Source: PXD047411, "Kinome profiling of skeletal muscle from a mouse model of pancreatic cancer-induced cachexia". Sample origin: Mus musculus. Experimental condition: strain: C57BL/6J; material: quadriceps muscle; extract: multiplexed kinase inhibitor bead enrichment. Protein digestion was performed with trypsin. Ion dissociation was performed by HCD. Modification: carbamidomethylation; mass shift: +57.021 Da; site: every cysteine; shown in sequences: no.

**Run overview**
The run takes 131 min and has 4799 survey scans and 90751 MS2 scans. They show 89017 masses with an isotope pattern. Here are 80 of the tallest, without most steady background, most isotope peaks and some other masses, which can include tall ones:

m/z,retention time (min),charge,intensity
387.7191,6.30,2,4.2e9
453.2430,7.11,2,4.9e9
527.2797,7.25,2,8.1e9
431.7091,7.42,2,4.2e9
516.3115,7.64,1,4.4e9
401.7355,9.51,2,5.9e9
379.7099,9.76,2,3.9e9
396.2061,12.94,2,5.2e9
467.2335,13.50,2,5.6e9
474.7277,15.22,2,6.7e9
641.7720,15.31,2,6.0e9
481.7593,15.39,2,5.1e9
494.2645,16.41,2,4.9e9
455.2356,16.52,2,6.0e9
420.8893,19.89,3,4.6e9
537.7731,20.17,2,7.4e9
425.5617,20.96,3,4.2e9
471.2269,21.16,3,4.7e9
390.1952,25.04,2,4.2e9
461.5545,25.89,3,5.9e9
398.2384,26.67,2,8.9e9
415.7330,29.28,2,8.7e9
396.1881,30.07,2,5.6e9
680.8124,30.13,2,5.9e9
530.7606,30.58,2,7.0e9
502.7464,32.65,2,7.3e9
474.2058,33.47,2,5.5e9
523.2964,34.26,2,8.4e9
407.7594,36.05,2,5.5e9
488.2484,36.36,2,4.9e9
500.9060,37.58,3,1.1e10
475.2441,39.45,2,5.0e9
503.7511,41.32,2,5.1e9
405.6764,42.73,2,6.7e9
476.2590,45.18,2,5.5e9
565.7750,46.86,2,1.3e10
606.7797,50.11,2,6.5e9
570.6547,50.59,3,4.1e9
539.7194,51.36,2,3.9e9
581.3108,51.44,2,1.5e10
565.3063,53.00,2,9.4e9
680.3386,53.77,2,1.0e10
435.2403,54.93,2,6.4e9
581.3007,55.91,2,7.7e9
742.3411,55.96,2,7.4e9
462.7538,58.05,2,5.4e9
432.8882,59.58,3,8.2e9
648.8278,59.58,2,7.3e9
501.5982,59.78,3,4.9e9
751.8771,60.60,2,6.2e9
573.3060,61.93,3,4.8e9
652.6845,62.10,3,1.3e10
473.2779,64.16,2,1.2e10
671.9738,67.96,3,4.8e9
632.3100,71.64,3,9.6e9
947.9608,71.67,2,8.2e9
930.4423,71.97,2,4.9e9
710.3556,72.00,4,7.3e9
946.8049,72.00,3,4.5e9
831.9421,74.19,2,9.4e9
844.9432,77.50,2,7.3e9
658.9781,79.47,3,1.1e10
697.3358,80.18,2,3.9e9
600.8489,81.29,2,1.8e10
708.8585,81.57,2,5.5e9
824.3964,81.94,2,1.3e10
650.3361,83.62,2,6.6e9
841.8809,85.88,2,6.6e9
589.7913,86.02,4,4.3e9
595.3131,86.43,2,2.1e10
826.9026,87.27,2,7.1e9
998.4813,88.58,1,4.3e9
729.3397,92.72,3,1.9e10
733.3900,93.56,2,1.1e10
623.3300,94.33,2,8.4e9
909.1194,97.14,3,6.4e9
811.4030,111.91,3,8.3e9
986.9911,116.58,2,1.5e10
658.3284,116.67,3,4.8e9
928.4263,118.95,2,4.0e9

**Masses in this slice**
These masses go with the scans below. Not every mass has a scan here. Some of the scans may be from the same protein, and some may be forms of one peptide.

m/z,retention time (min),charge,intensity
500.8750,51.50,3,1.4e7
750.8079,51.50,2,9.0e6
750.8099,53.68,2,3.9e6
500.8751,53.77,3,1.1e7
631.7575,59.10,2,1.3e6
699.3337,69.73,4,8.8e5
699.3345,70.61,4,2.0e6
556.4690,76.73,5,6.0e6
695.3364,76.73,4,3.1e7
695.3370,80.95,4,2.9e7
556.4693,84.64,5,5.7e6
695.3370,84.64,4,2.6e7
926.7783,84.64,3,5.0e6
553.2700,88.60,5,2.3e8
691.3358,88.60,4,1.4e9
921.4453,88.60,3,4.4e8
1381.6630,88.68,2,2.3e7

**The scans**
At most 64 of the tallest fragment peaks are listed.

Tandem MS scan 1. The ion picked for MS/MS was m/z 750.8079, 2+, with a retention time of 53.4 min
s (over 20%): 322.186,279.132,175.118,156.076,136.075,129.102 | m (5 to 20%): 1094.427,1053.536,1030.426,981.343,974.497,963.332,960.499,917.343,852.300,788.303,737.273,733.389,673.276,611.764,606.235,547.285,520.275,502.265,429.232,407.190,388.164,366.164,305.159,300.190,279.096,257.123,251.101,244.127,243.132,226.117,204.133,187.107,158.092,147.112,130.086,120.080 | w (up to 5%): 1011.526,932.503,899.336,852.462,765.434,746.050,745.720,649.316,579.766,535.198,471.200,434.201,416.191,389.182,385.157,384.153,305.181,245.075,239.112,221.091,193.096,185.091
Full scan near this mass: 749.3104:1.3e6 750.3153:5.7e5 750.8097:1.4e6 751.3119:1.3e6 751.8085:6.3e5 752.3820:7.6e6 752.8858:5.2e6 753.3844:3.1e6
Candidate sequences: {"YDKIEDMAM(ox)MTH": 0.95}
Peak annotations: 136.075 = Imm-Y, 156.076 = y1, 239.112 = y2-H2O, 251.101 = a2, 257.123 = y2, 279.096 = b2, 388.164 = y3, 389.182 = b3-H2O, 407.190 = b3, 471.200 = y4-CH4SO, 502.265 = b4-H2O, 520.275 = b4, 535.198 = y4, 579.766 = y10-CH4SO 2+, 606.235 = y5, 611.764 = y10 2+, 649.316 = b5, 673.276 = b11 2+, 737.273 = y6, 788.303 = y7-CH4SO, 852.300 = y7, 917.343 = y8-CH4SO, 963.332 = y8-H2O, 981.343 = y8, 1030.426 = y9-CH4SO, 1094.427 = y9

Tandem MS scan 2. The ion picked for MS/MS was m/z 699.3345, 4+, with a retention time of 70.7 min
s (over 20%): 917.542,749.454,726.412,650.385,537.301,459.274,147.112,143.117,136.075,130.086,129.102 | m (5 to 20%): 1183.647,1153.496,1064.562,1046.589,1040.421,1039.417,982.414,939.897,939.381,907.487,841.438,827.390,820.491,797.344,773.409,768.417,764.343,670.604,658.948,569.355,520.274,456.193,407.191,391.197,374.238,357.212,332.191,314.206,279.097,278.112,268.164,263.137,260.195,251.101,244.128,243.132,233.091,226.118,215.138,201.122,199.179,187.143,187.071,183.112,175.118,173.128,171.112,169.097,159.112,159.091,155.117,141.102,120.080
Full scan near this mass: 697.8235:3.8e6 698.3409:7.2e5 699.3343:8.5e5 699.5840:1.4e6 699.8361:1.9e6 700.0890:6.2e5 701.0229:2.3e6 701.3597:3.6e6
Relative to scan 1, this peptide measures about 1293.71 Da heavier. Recurring here: that scan's b2, b3 and b4.
Candidate sequences: {"YDKIEDM(ox)AMM(ox)THLHEPAVLYNLK": 0.90, "YDKIEDM(ox)AM(ox)MTHLHEPAVLYNLK": 0.05}
Same sequence; the site is what is uncertain.
Peak annotations, assuming the first: 129.102 = y1-H2O, 130.086 = y1-NH3, 136.075 = Imm-Y, 141.102 = int(PA-CO), 143.117 = int(AV-CO), 147.112 = y1, 169.097 = int(PA), 171.112 = int(AV), 215.138 = int(IE-CO), 243.132 = int(IE), 244.128 = int(DK), 251.101 = a2, 260.195 = y2, 268.164 = int(PAV), 278.112 = int(YN), 279.097 = b2, 357.212 = y3-NH3, 374.238 = y3, 391.197 = int(LYN), 407.191 = b3, 456.193 = b7 2+, 459.274 = y8 2+, 520.274 = b4, 537.301 = y4, 650.385 = y5, 658.948 = b16 3+, 749.454 = y6, 764.343 = b6, 797.344 = b13-H2O 2+, 820.491 = y7, 841.438 = y14 2+, 917.542 = y8, 982.414 = b8, 1046.589 = y9, 1183.647 = y10

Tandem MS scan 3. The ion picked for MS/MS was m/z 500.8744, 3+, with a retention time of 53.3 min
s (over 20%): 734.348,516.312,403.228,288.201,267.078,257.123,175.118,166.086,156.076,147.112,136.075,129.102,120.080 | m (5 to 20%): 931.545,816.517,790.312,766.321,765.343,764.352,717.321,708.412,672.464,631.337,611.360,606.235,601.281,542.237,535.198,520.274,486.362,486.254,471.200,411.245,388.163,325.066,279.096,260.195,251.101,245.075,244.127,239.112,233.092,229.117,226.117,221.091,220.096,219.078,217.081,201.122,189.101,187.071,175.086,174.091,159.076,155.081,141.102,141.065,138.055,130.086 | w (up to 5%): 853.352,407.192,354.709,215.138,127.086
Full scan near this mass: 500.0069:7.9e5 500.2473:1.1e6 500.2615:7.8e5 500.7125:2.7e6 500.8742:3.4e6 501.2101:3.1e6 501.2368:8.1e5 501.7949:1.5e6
Same neutral mass as scan 1, in a different charge state and at about the same time. Recurring here: scan 1's b2, b3, b4, y1, y2, y3, y4 and y5.
Candidate sequences: {"YDKIEDMAM(ox)MTH": 0.95, "YDKIEDMAMM(ox)TH": 0.05}
Same sequence; the site is what is uncertain.
Peak annotations, assuming the first: 136.075 = Imm-Y, 156.076 = y1, 239.112 = y2-H2O, 251.101 = a2, 257.123 = y2, 279.096 = b2, 388.163 = y3, 407.192 = b3, 471.200 = y4-CH4SO, 486.254 = int(DKIE), 520.274 = b4, 535.198 = y4, 542.237 = y5-CH4SO, 606.235 = y5

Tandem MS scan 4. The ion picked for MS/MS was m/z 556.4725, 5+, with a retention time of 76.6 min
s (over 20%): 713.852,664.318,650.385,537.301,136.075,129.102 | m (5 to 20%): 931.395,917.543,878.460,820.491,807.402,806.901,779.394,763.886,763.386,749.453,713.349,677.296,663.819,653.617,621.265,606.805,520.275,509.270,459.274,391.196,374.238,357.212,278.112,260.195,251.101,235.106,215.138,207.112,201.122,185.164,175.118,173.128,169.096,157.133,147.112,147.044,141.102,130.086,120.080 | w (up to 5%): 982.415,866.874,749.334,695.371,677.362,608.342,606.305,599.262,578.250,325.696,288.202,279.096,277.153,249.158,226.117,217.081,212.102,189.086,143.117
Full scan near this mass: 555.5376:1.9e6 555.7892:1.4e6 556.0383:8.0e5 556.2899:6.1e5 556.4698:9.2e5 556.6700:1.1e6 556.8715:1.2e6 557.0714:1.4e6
Against scan 2, this peptide measures about 15.98 Da lighter. Recurring here: scan 2's y2, y3, y4, y5, y6, y7, y8 and y8 2+. Moved by the same mass, divided by the ion's charge: scan 2's b16 3+ to 653.617.
Candidate sequences: {"YDKIEDM(ox)AMMTHLHEPAVLYNLK": 0.85, "YDKIEDMAM(ox)MTHLHEPAVLYNLK": 0.10, "YDKIEDMAMM(ox)THLHEPAVLYNLK": 0.05}
Same sequence; the site is what is uncertain.
Peak annotations, assuming the first: 129.102 = y1-H2O, 130.086 = y1-NH3, 136.075 = Imm-Y, 141.102 = int(PA-CO), 147.112 = y1, 169.096 = int(PA), 249.158 = int(LY-CO), 251.101 = a2, 260.195 = y2, 277.153 = int(LY), 278.112 = int(YN), 279.096 = b2, 325.696 = y5 2+, 357.212 = y3-NH3, 374.238 = y3, 391.196 = int(LYN), 459.274 = y8 2+, 520.275 = b4, 537.301 = y4, 578.250 = b14 3+, 621.265 = b15 3+, 650.385 = y5, 653.617 = b16 3+, 677.296 = b17 3+, 749.453 = y6, 820.491 = y7, 866.874 = b14 2+, 917.543 = y8, 931.395 = b15 2+, 982.415 = b8

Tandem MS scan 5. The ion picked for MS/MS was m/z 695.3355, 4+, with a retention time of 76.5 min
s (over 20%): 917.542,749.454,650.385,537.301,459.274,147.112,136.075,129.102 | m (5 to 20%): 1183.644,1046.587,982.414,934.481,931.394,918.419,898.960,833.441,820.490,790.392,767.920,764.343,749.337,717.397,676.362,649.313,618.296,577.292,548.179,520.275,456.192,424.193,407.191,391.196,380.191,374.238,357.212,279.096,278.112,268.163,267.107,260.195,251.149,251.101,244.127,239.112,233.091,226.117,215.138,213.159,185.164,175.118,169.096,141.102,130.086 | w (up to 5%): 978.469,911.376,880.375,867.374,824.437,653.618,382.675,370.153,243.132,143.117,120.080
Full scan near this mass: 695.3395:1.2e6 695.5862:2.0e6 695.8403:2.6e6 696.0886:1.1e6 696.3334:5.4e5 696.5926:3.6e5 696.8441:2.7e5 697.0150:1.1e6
Same neutral mass as scan 4, at another charge and at about the same time. Recurring here: that scan's y2, y3, y4, y5, y6, y7, y8 and y8 2+.
Candidate sequences: {"YDKIEDM(ox)AMMTHLHEPAVLYNLK": 0.99}
Peak annotations: 129.102 = y1-H2O, 130.086 = y1-NH3, 136.075 = Imm-Y, 141.102 = int(PA-CO), 147.112 = y1, 169.096 = int(PA), 185.164 = int(VL-CO), 213.159 = int(VL), 215.138 = int(IE-CO), 239.112 = int(TH), 243.132 = int(IE), 244.127 = int(DK), 251.101 = a2, 251.149 = int(HL), 260.195 = y2, 267.107 = int(HE), 268.163 = int(PAV), 278.112 = int(YN), 279.096 = b2, 357.212 = y3-NH3, 370.153 = int(MTH), 374.238 = y3, 380.191 = int(LHE), 382.675 = b6 2+, 391.196 = int(LYN), 407.191 = b3, 456.192 = b7 2+, 459.274 = y8 2+, 520.275 = b4, 537.301 = y4, 649.313 = b5, 650.385 = y5, 653.618 = b16 3+, 717.397 = y12 2+, 749.454 = y6, 764.343 = b6, 767.920 = y13 2+, 820.490 = y7, 824.437 = y14-H2O 2+, 833.441 = y14 2+, 898.960 = y15 2+, 911.376 = b7, 917.542 = y8, 918.419 = b8-CH4SO, 931.394 = b15 2+, 934.481 = y16 2+, 982.414 = b8, 1046.587 = y9, 1183.644 = y10

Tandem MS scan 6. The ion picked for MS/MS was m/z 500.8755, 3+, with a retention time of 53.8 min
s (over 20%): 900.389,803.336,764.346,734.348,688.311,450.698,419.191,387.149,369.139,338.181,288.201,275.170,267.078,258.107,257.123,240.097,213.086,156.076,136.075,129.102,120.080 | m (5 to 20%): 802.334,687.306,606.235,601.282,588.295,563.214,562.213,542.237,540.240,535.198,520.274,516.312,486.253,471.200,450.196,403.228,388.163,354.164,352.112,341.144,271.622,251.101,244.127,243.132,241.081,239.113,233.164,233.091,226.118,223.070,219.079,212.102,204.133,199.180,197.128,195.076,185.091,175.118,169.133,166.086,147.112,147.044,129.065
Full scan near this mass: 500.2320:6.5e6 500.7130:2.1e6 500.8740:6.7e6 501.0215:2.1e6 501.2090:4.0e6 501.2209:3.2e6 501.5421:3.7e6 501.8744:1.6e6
The same precursor as scan 3. The peaks in common include that scan's b4, y1, y2, y3, y4 and y5.
Candidate sequences: {"YDKIEDMAM(ox)MTH": 0.90, "YDKIEDMAMM(ox)TH": 0.05}
Same sequence; the site is what is uncertain.
Peak annotations, assuming the first: 129.065 = y2 2+, 136.075 = Imm-Y, 156.076 = y1, 239.113 = y2-H2O, 251.101 = a2, 257.123 = y2, 369.139 = y6 2+, 388.163 = y3, 471.200 = y4-CH4SO, 486.253 = int(DKIE), 520.274 = b4, 535.198 = y4, 542.237 = y5-CH4SO, 606.235 = y5, 764.346 = b6

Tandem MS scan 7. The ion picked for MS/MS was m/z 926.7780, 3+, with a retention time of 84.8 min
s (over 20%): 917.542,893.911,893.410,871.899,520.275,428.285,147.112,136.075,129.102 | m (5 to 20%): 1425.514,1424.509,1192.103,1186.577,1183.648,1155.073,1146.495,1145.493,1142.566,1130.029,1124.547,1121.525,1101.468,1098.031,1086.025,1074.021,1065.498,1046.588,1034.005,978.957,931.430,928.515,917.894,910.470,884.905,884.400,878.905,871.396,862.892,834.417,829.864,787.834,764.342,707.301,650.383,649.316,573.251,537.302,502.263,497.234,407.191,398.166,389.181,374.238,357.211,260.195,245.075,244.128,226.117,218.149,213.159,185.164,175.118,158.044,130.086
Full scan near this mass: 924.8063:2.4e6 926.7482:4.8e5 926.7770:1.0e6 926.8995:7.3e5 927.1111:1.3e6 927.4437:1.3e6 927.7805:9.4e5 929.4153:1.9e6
Candidate sequences: {"YDKIEDM(ox)AMMTHLHEPAVLYNLK": 0.35, "YDKIEDMAM(ox)MTHLHEPAVLYNLK": 0.30, "YDKIEDMAMM(ox)THLHEPAVLYNLK": 0.30}
Same sequence; the site is what is uncertain.
Peak annotations, assuming the first: 129.102 = y1-H2O, 130.086 = y1-NH3, 136.075 = Imm-Y, 147.112 = y1, 260.195 = y2, 357.211 = y3-NH3, 374.238 = y3, 389.181 = b3-H2O, 407.191 = b3, 502.263 = b4-H2O, 520.275 = b4, 537.302 = y4, 649.316 = b5, 650.383 = y5, 764.342 = b6, 917.542 = y8, 1046.588 = y9, 1098.031 = y19-CH4SO 2+, 1121.525 = b19 2+, 1130.029 = y19 2+, 1183.648 = y10, 1186.577 = y20 2+

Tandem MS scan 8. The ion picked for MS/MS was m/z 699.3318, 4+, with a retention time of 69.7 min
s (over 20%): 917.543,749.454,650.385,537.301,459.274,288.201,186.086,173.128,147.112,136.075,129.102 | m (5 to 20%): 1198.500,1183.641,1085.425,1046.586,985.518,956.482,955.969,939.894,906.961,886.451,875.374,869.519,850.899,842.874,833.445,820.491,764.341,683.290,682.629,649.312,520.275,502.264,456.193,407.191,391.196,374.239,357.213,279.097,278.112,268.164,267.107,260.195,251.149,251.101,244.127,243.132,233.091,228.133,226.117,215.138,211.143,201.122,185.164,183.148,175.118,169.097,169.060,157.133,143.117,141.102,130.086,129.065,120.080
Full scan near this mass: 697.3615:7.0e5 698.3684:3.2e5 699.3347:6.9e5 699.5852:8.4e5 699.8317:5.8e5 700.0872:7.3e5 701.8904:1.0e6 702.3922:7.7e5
Same precursor as scan 2. A modification may sit on another residue here, which would move the fragments between the two sites. Recurring here: that scan's y4, y5, y6, y7, y8, y8 2+, y9 and y10.
Candidate sequences: {"YDKIEDM(ox)AM(ox)MTHLHEPAVLYNLK": 0.80, "YDKIEDM(ox)AMM(ox)THLHEPAVLYNLK": 0.15}
Same sequence; the site is what is uncertain.
Peak annotations, assuming the first: 129.102 = y1-H2O, 130.086 = y1-NH3, 136.075 = Imm-Y, 141.102 = int(PA-CO), 147.112 = y1, 169.097 = int(PA), 215.138 = int(IE-CO), 228.133 = int(NL), 243.132 = int(IE), 244.127 = int(DK), 251.101 = a2, 251.149 = int(HL), 260.195 = y2, 267.107 = int(HE), 268.164 = int(PAV), 278.112 = int(YN), 279.097 = b2, 357.213 = y3-NH3, 374.239 = y3, 391.196 = int(LYN), 407.191 = b3, 456.193 = b7 2+, 459.274 = y8 2+, 502.264 = b4-H2O, 520.275 = b4, 537.301 = y4, 649.312 = b5, 650.385 = y5, 682.629 = b17 3+, 749.454 = y6, 764.341 = b6, 820.491 = y7, 833.445 = y14 2+, 906.961 = y15 2+, 917.543 = y8, 1046.586 = y9, 1183.641 = y10

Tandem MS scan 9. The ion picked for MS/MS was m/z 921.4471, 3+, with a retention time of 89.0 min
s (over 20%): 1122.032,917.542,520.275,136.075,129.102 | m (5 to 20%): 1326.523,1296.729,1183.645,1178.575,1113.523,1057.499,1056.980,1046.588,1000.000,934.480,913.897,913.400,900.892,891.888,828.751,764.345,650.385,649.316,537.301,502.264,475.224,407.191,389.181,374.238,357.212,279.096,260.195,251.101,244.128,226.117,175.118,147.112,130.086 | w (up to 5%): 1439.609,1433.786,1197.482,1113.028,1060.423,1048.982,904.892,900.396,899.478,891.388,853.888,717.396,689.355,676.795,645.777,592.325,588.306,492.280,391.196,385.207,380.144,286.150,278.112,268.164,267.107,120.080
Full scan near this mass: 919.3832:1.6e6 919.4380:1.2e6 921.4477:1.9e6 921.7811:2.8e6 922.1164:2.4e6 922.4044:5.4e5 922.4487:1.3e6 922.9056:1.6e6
Compared with scan 5, this peptide measures about 15.99 Da lighter. Recurring here: scan 5's y3, y4, y5, y8, y9, y10, y12 2+ and y16 2+.
Candidate sequences: {"YDKIEDMAMMTHLHEPAVLYNLK": 0.99}
Peak annotations: 129.102 = y1-H2O, 130.086 = y1-NH3, 136.075 = Imm-Y, 147.112 = y1, 244.128 = int(DK), 251.101 = a2, 260.195 = y2, 267.107 = int(HE), 268.164 = int(PAV), 278.112 = int(YN), 279.096 = b2, 357.212 = y3-NH3, 374.238 = y3, 389.181 = b3-H2O, 391.196 = int(LYN), 407.191 = b3, 492.280 = a4, 502.264 = b4-H2O, 520.275 = b4, 537.301 = y4, 592.325 = y10 2+, 649.316 = b5, 650.385 = y5, 717.396 = y12 2+, 764.345 = b6, 828.751 = y21 3+, 917.542 = y8, 934.480 = y16 2+, 1000.000 = y17 2+, 1046.588 = y9, 1056.980 = b18 2+, 1113.028 = y19-H2O 2+, 1113.523 = b19 2+, 1122.032 = y19 2+, 1178.575 = y20 2+, 1183.645 = y10, 1296.729 = y11, 1433.786 = y12

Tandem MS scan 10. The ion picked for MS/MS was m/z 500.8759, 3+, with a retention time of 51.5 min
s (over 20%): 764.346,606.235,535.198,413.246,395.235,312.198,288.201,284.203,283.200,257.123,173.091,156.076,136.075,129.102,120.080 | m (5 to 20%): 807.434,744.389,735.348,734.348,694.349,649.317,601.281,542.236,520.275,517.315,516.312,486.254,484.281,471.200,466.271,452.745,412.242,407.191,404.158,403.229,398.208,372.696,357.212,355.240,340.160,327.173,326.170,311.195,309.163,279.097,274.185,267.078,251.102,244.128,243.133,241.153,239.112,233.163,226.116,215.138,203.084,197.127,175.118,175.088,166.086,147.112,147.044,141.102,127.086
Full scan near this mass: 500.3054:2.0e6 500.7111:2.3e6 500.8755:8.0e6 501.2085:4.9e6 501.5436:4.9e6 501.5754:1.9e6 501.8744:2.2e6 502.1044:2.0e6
The same precursor as scan 6, but 2 min earlier. A modification may sit on another residue here, which would move the fragments between the two sites. The peaks in common include that scan's b4, b6, y1, y2, y4 and y5.
Candidate sequences: {"YDKIEDMAMM(ox)TH": 0.95}
Peak annotations: 136.075 = Imm-Y, 156.076 = y1, 239.112 = y2-H2O, 251.102 = a2, 257.123 = y2, 279.097 = b2, 340.160 = y3-CH4SO, 357.212 = int(DKI), 404.158 = y3, 407.191 = b3, 471.200 = y4-CH4SO, 486.254 = int(DKIE), 520.275 = b4, 535.198 = y4, 542.236 = y5-CH4SO, 606.235 = y5, 649.317 = b5, 764.346 = b6

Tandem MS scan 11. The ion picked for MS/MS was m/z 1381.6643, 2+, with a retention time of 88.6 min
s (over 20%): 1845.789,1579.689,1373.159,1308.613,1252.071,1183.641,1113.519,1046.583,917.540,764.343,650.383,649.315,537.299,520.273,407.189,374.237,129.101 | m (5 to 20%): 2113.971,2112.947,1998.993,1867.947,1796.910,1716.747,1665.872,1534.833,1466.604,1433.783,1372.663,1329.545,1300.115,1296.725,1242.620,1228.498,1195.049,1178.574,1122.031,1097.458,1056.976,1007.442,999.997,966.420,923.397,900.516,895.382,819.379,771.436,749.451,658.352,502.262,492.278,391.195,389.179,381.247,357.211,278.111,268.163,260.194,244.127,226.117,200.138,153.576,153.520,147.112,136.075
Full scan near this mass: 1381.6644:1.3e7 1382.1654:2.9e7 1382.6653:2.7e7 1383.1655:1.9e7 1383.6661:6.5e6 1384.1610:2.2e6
The same neutral mass as scan 9, at another charge and at about the same time. Shared peaks include scan 9's y8, y9, y10, y11, y12, y17 2+, y19 2+ and y20 2+.
Candidate sequences: {"YDKIEDMAMMTHLHEPAVLYNLK": 0.99}
Peak annotations: 129.101 = y1-H2O, 136.075 = Imm-Y, 147.112 = y1, 244.127 = int(DK), 260.194 = y2, 268.163 = int(PAV), 278.111 = int(YN), 357.211 = y3-NH3, 374.237 = y3, 381.247 = int(PAVL), 389.179 = b3-H2O, 391.195 = int(LYN), 407.189 = b3, 492.278 = a4, 502.262 = b4-H2O, 520.273 = b4, 537.299 = y4, 649.315 = b5, 650.383 = y5, 658.352 = int(PAVLYN), 749.451 = y6, 764.343 = b6, 895.382 = b7, 900.516 = y8-NH3, 917.540 = y8, 923.397 = b15 2+, 966.420 = b8, 999.997 = y17 2+, 1007.442 = b17 2+, 1046.583 = y9, 1056.976 = b18 2+, 1097.458 = b9, 1113.519 = b19 2+, 1122.031 = y19 2+, 1178.574 = y20 2+, 1183.641 = y10, 1195.049 = b20 2+, 1228.498 = b10, 1242.620 = y21 2+, 1252.071 = b21 2+, 1296.725 = y11, 1308.613 = b22 2+, 1329.545 = b11, 1372.663 = p-H2O 2+, 1373.159 = p-NH3 2+, 1433.783 = y12, 1466.604 = b12, 1534.833 = y13, 1579.689 = b13, 1665.872 = y14, 1716.747 = b14, 1796.910 = y15, 1845.789 = b15, 1867.947 = y16, 1998.993 = y17, 2112.947 = b18

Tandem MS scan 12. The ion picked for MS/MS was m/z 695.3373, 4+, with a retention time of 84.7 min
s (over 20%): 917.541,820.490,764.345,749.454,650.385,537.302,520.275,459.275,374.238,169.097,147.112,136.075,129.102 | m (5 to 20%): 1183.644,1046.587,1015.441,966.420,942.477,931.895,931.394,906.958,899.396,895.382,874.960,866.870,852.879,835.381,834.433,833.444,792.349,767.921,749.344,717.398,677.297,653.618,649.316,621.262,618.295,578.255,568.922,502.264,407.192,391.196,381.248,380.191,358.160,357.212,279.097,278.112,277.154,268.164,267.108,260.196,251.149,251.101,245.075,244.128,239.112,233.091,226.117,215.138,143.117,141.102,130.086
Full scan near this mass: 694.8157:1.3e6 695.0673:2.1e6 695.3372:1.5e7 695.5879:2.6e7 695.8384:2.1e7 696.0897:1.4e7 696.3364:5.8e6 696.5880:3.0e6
The same neutral mass as scan 4, in a different charge state, but 8 min later. A modification may sit on another residue here, which would move the fragments between the two sites. Shared peaks include that scan's y2, y3, y4, y5, y6, y7, y8 and y8 2+.
Candidate sequences: {"YDKIEDMAM(ox)MTHLHEPAVLYNLK": 0.85, "YDKIEDMAMM(ox)THLHEPAVLYNLK": 0.15}
Same sequence; the site is what is uncertain.
Peak annotations, assuming the first: 129.102 = y1-H2O, 130.086 = y1-NH3, 136.075 = Imm-Y, 141.102 = int(PA-CO), 147.112 = y1, 169.097 = int(PA), 239.112 = int(TH), 244.128 = int(DK), 245.075 = int(ED), 251.101 = a2, 251.149 = int(HL), 260.196 = y2, 267.108 = int(HE), 268.164 = int(PAV), 277.154 = int(LY), 278.112 = int(YN), 279.097 = b2, 357.212 = y3-NH3, 358.160 = int(IED), 374.238 = y3, 380.191 = int(LHE), 381.248 = int(PAVL), 391.196 = int(LYN), 407.192 = b3, 459.275 = y8 2+, 502.264 = b4-H2O, 520.275 = b4, 537.302 = y4, 578.255 = b14 3+, 621.262 = b15 3+, 649.316 = b5, 650.385 = y5, 653.618 = b16 3+, 677.297 = b17 3+, 717.398 = y12 2+, 749.454 = y6, 764.345 = b6, 767.921 = y13 2+, 820.490 = y7, 833.444 = y14 2+, 866.870 = b14 2+, 874.960 = y15-CH4SO 2+, 895.382 = b7, 906.958 = y15 2+, 917.541 = y8, 931.394 = b15 2+, 931.895 = b15 2+ M+1, 942.477 = y16 2+, 966.420 = b8, 1015.441 = b17 2+, 1046.587 = y9, 1183.644 = y10

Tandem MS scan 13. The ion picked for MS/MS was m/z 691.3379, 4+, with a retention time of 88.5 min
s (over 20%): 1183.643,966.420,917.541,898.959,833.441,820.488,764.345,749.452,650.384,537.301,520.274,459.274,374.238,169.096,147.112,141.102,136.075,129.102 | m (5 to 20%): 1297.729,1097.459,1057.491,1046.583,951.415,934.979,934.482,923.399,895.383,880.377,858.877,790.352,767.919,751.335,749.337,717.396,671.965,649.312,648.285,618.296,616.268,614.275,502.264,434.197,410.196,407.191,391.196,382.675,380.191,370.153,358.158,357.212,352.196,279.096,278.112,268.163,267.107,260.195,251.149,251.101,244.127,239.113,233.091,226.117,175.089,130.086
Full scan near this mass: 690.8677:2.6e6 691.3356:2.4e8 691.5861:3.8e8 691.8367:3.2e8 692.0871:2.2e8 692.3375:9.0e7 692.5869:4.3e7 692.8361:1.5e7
Same neutral mass as scan 9, at another charge. Recurring here: that scan's y3, y4, y5, y8, y9, y10, y12 2+ and y16 2+.
Candidate sequences: {"YDKIEDMAMMTHLHEPAVLYNLK": 0.99}
Peak annotations: 129.102 = y1-H2O, 130.086 = y1-NH3, 136.075 = Imm-Y, 141.102 = int(PA-CO), 147.112 = y1, 169.096 = int(PA), 239.113 = int(TH), 244.127 = int(DK), 251.101 = a2, 251.149 = int(HL), 260.195 = y2, 267.107 = int(HE), 268.163 = int(PAV), 278.112 = int(YN), 279.096 = b2, 352.196 = int(THL), 357.212 = y3-NH3, 358.158 = int(IED), 370.153 = int(MTH), 374.238 = y3, 380.191 = int(LHE), 382.675 = b6 2+, 391.196 = int(LYN), 407.191 = b3, 459.274 = y8 2+, 502.264 = b4-H2O, 520.274 = b4, 537.301 = y4, 648.285 = b16 3+, 649.312 = b5, 650.384 = y5, 671.965 = b17 3+, 717.396 = y12 2+, 749.452 = y6, 764.345 = b6, 767.919 = y13 2+, 790.352 = b13 2+, 820.488 = y7, 833.441 = y14 2+, 858.877 = b14 2+, 895.383 = b7, 898.959 = y15 2+, 917.541 = y8, 923.399 = b15 2+, 934.482 = y16 2+, 934.979 = y16 2+ M+1, 966.420 = b8, 1046.583 = y9, 1097.459 = b9, 1183.643 = y10

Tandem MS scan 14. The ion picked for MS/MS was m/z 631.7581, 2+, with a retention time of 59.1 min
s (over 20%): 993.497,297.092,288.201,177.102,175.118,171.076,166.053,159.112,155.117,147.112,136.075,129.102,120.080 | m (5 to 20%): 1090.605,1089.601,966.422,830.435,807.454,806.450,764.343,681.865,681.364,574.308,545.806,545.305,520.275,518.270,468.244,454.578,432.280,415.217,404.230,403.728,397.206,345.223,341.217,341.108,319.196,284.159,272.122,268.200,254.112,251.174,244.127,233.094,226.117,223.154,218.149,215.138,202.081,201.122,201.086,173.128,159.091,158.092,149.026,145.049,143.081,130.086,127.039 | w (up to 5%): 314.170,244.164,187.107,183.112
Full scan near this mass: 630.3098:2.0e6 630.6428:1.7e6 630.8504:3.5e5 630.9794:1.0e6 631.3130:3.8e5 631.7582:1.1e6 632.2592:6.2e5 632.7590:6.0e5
Compared with scan 6, this peptide measures about 238.10 Da lighter. Recurring here: that scan's b4 and b6. Shifted by that mass: that scan's y4 to 297.092 (y2 here).
Candidate sequences: {"YDKIEDMAMM(ox)": 0.60}
Peak annotations: 136.075 = Imm-Y, 166.053 = y1, 233.094 = y2-CH4SO, 297.092 = y2, 520.275 = b4, 764.343 = b6, 966.422 = b8

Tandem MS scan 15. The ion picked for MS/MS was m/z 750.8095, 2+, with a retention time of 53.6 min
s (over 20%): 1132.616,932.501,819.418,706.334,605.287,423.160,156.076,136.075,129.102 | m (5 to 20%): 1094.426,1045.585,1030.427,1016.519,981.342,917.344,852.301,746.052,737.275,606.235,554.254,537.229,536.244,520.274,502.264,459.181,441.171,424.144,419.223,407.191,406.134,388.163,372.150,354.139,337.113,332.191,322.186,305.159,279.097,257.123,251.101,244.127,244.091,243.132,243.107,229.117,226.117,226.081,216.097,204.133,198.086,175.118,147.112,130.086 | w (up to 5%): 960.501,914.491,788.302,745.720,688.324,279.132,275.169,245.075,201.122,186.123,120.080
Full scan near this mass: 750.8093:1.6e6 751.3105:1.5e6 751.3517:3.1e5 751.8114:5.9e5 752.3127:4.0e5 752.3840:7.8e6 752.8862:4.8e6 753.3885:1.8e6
Same neutral mass as scan 6, in a different charge state and at about the same time. Shared peaks include that scan's b4, y1, y2, y3 and y5.
Candidate sequences: {"YDKIEDMAM(ox)MTH": 0.90, "YDKIEDM(ox)AMMTH": 0.05}
Same sequence; the site is what is uncertain.
Peak annotations, assuming the first: 136.075 = Imm-Y, 156.076 = y1, 251.101 = a2, 257.123 = y2, 279.097 = b2, 388.163 = y3, 407.191 = b3, 502.264 = b4-H2O, 520.274 = b4, 606.235 = y5, 737.275 = y6, 788.302 = y7-CH4SO, 852.301 = y7, 917.344 = y8-CH4SO, 981.342 = y8, 1030.427 = y9-CH4SO, 1094.426 = y9

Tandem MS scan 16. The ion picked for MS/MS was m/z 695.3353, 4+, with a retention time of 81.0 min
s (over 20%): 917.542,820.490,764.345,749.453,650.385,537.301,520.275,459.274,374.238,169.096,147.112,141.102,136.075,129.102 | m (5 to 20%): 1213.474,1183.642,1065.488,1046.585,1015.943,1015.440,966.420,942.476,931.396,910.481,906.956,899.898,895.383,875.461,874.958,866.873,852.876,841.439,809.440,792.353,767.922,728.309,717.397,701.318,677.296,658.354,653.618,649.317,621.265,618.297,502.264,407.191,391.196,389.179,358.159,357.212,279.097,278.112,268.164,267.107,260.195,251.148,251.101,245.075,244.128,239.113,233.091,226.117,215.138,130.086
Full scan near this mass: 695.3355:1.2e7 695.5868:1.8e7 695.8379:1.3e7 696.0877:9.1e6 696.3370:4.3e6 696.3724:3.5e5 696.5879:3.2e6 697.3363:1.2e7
Same precursor as scan 5, but 5 min later. A modification may sit on another residue here, which would move the fragments between the two sites. Shared peaks include scan 5's y6, y7, y8, y8 2+, y9, y10, y12 2+ and y13 2+.
Candidate sequences: {"YDKIEDMAMM(ox)THLHEPAVLYNLK": 0.95}
Peak annotations: 129.102 = y1-H2O, 130.086 = y1-NH3, 136.075 = Imm-Y, 141.102 = int(PA-CO), 147.112 = y1, 169.096 = int(PA), 239.113 = int(TH), 244.128 = int(DK), 245.075 = int(ED), 251.101 = a2, 251.148 = int(HL), 260.195 = y2, 267.107 = int(HE), 268.164 = int(PAV), 278.112 = int(YN), 279.097 = b2, 357.212 = y3-NH3, 358.159 = int(IED), 374.238 = y3, 389.179 = b3-H2O, 391.196 = int(LYN), 407.191 = b3, 459.274 = y8 2+, 502.264 = b4-H2O, 520.275 = b4, 537.301 = y4, 621.265 = b15 3+, 649.317 = b5, 650.385 = y5, 653.618 = b16 3+, 658.354 = int(PAVLYN), 677.296 = b17 3+, 717.397 = y12 2+, 749.453 = y6, 764.345 = b6, 767.922 = y13 2+, 809.440 = y14-CH4SO 2+, 820.490 = y7, 841.439 = y14 2+, 866.873 = b14 2+, 874.958 = y15-CH4SO 2+, 875.461 = y15-CH4SO 2+ M+1, 895.383 = b7, 906.956 = y15 2+, 910.481 = y16-CH4SO 2+, 917.542 = y8, 931.396 = b15 2+, 942.476 = y16 2+, 966.420 = b8, 1015.440 = b17 2+, 1015.943 = b17 2+ M+1, 1046.585 = y9, 1183.642 = y10

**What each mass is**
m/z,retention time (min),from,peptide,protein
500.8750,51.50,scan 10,YDKIEDMAMM(ox)TH,Myh4 (or a close relative)
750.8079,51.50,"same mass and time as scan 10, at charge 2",YDKIEDMAMM(ox)TH,Myh4 (or a close relative)
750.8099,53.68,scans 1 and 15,YDKIEDMAM(ox)MTH,Myh4 (or a close relative)
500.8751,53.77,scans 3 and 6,YDKIEDMAM(ox)MTH (site uncertain),Myh4 (or a close relative)
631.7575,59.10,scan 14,YDKIEDMAMM(ox) (uncertain),"Myh4 (or a close relative), if the peptide is right"
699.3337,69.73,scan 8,YDKIEDM(ox)AM(ox)MTHLHEPAVLYNLK (site uncertain),Myh4 (or a close relative)
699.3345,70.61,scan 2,YDKIEDM(ox)AMM(ox)THLHEPAVLYNLK (site uncertain),Myh4 (or a close relative)
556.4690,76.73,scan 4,YDKIEDM(ox)AMMTHLHEPAVLYNLK (site uncertain),Myh4 (or a close relative)
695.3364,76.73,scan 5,YDKIEDM(ox)AMMTHLHEPAVLYNLK,Myh4 (or a close relative)
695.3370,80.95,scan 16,YDKIEDMAMM(ox)THLHEPAVLYNLK,Myh4 (or a close relative)
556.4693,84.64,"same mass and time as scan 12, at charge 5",YDKIEDMAM(ox)MTHLHEPAVLYNLK (site uncertain),Myh4 (or a close relative)
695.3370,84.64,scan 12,YDKIEDMAM(ox)MTHLHEPAVLYNLK (site uncertain),Myh4 (or a close relative)
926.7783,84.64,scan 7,YDKIEDM(ox)AMMTHLHEPAVLYNLK (site uncertain),Myh4 (or a close relative)
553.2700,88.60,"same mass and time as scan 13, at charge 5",YDKIEDMAMMTHLHEPAVLYNLK,Myh4 (or a close relative)
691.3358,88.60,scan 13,YDKIEDMAMMTHLHEPAVLYNLK,Myh4 (or a close relative)
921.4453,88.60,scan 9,YDKIEDMAMMTHLHEPAVLYNLK,Myh4 (or a close relative)
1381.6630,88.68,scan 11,YDKIEDMAMMTHLHEPAVLYNLK,Myh4 (or a close relative)

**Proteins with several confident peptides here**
- Scans 1, 2, 3, 4, 5, 6, 7, 8, 9, 10, 11, 12, 13, 15 and 16: 2 peptides of Myosin-4 (Myh4, Q5SX39). These scans cover residues 85-107 of its 1939 residues. Each could also come from a close relative. Scan 14 may belong here too.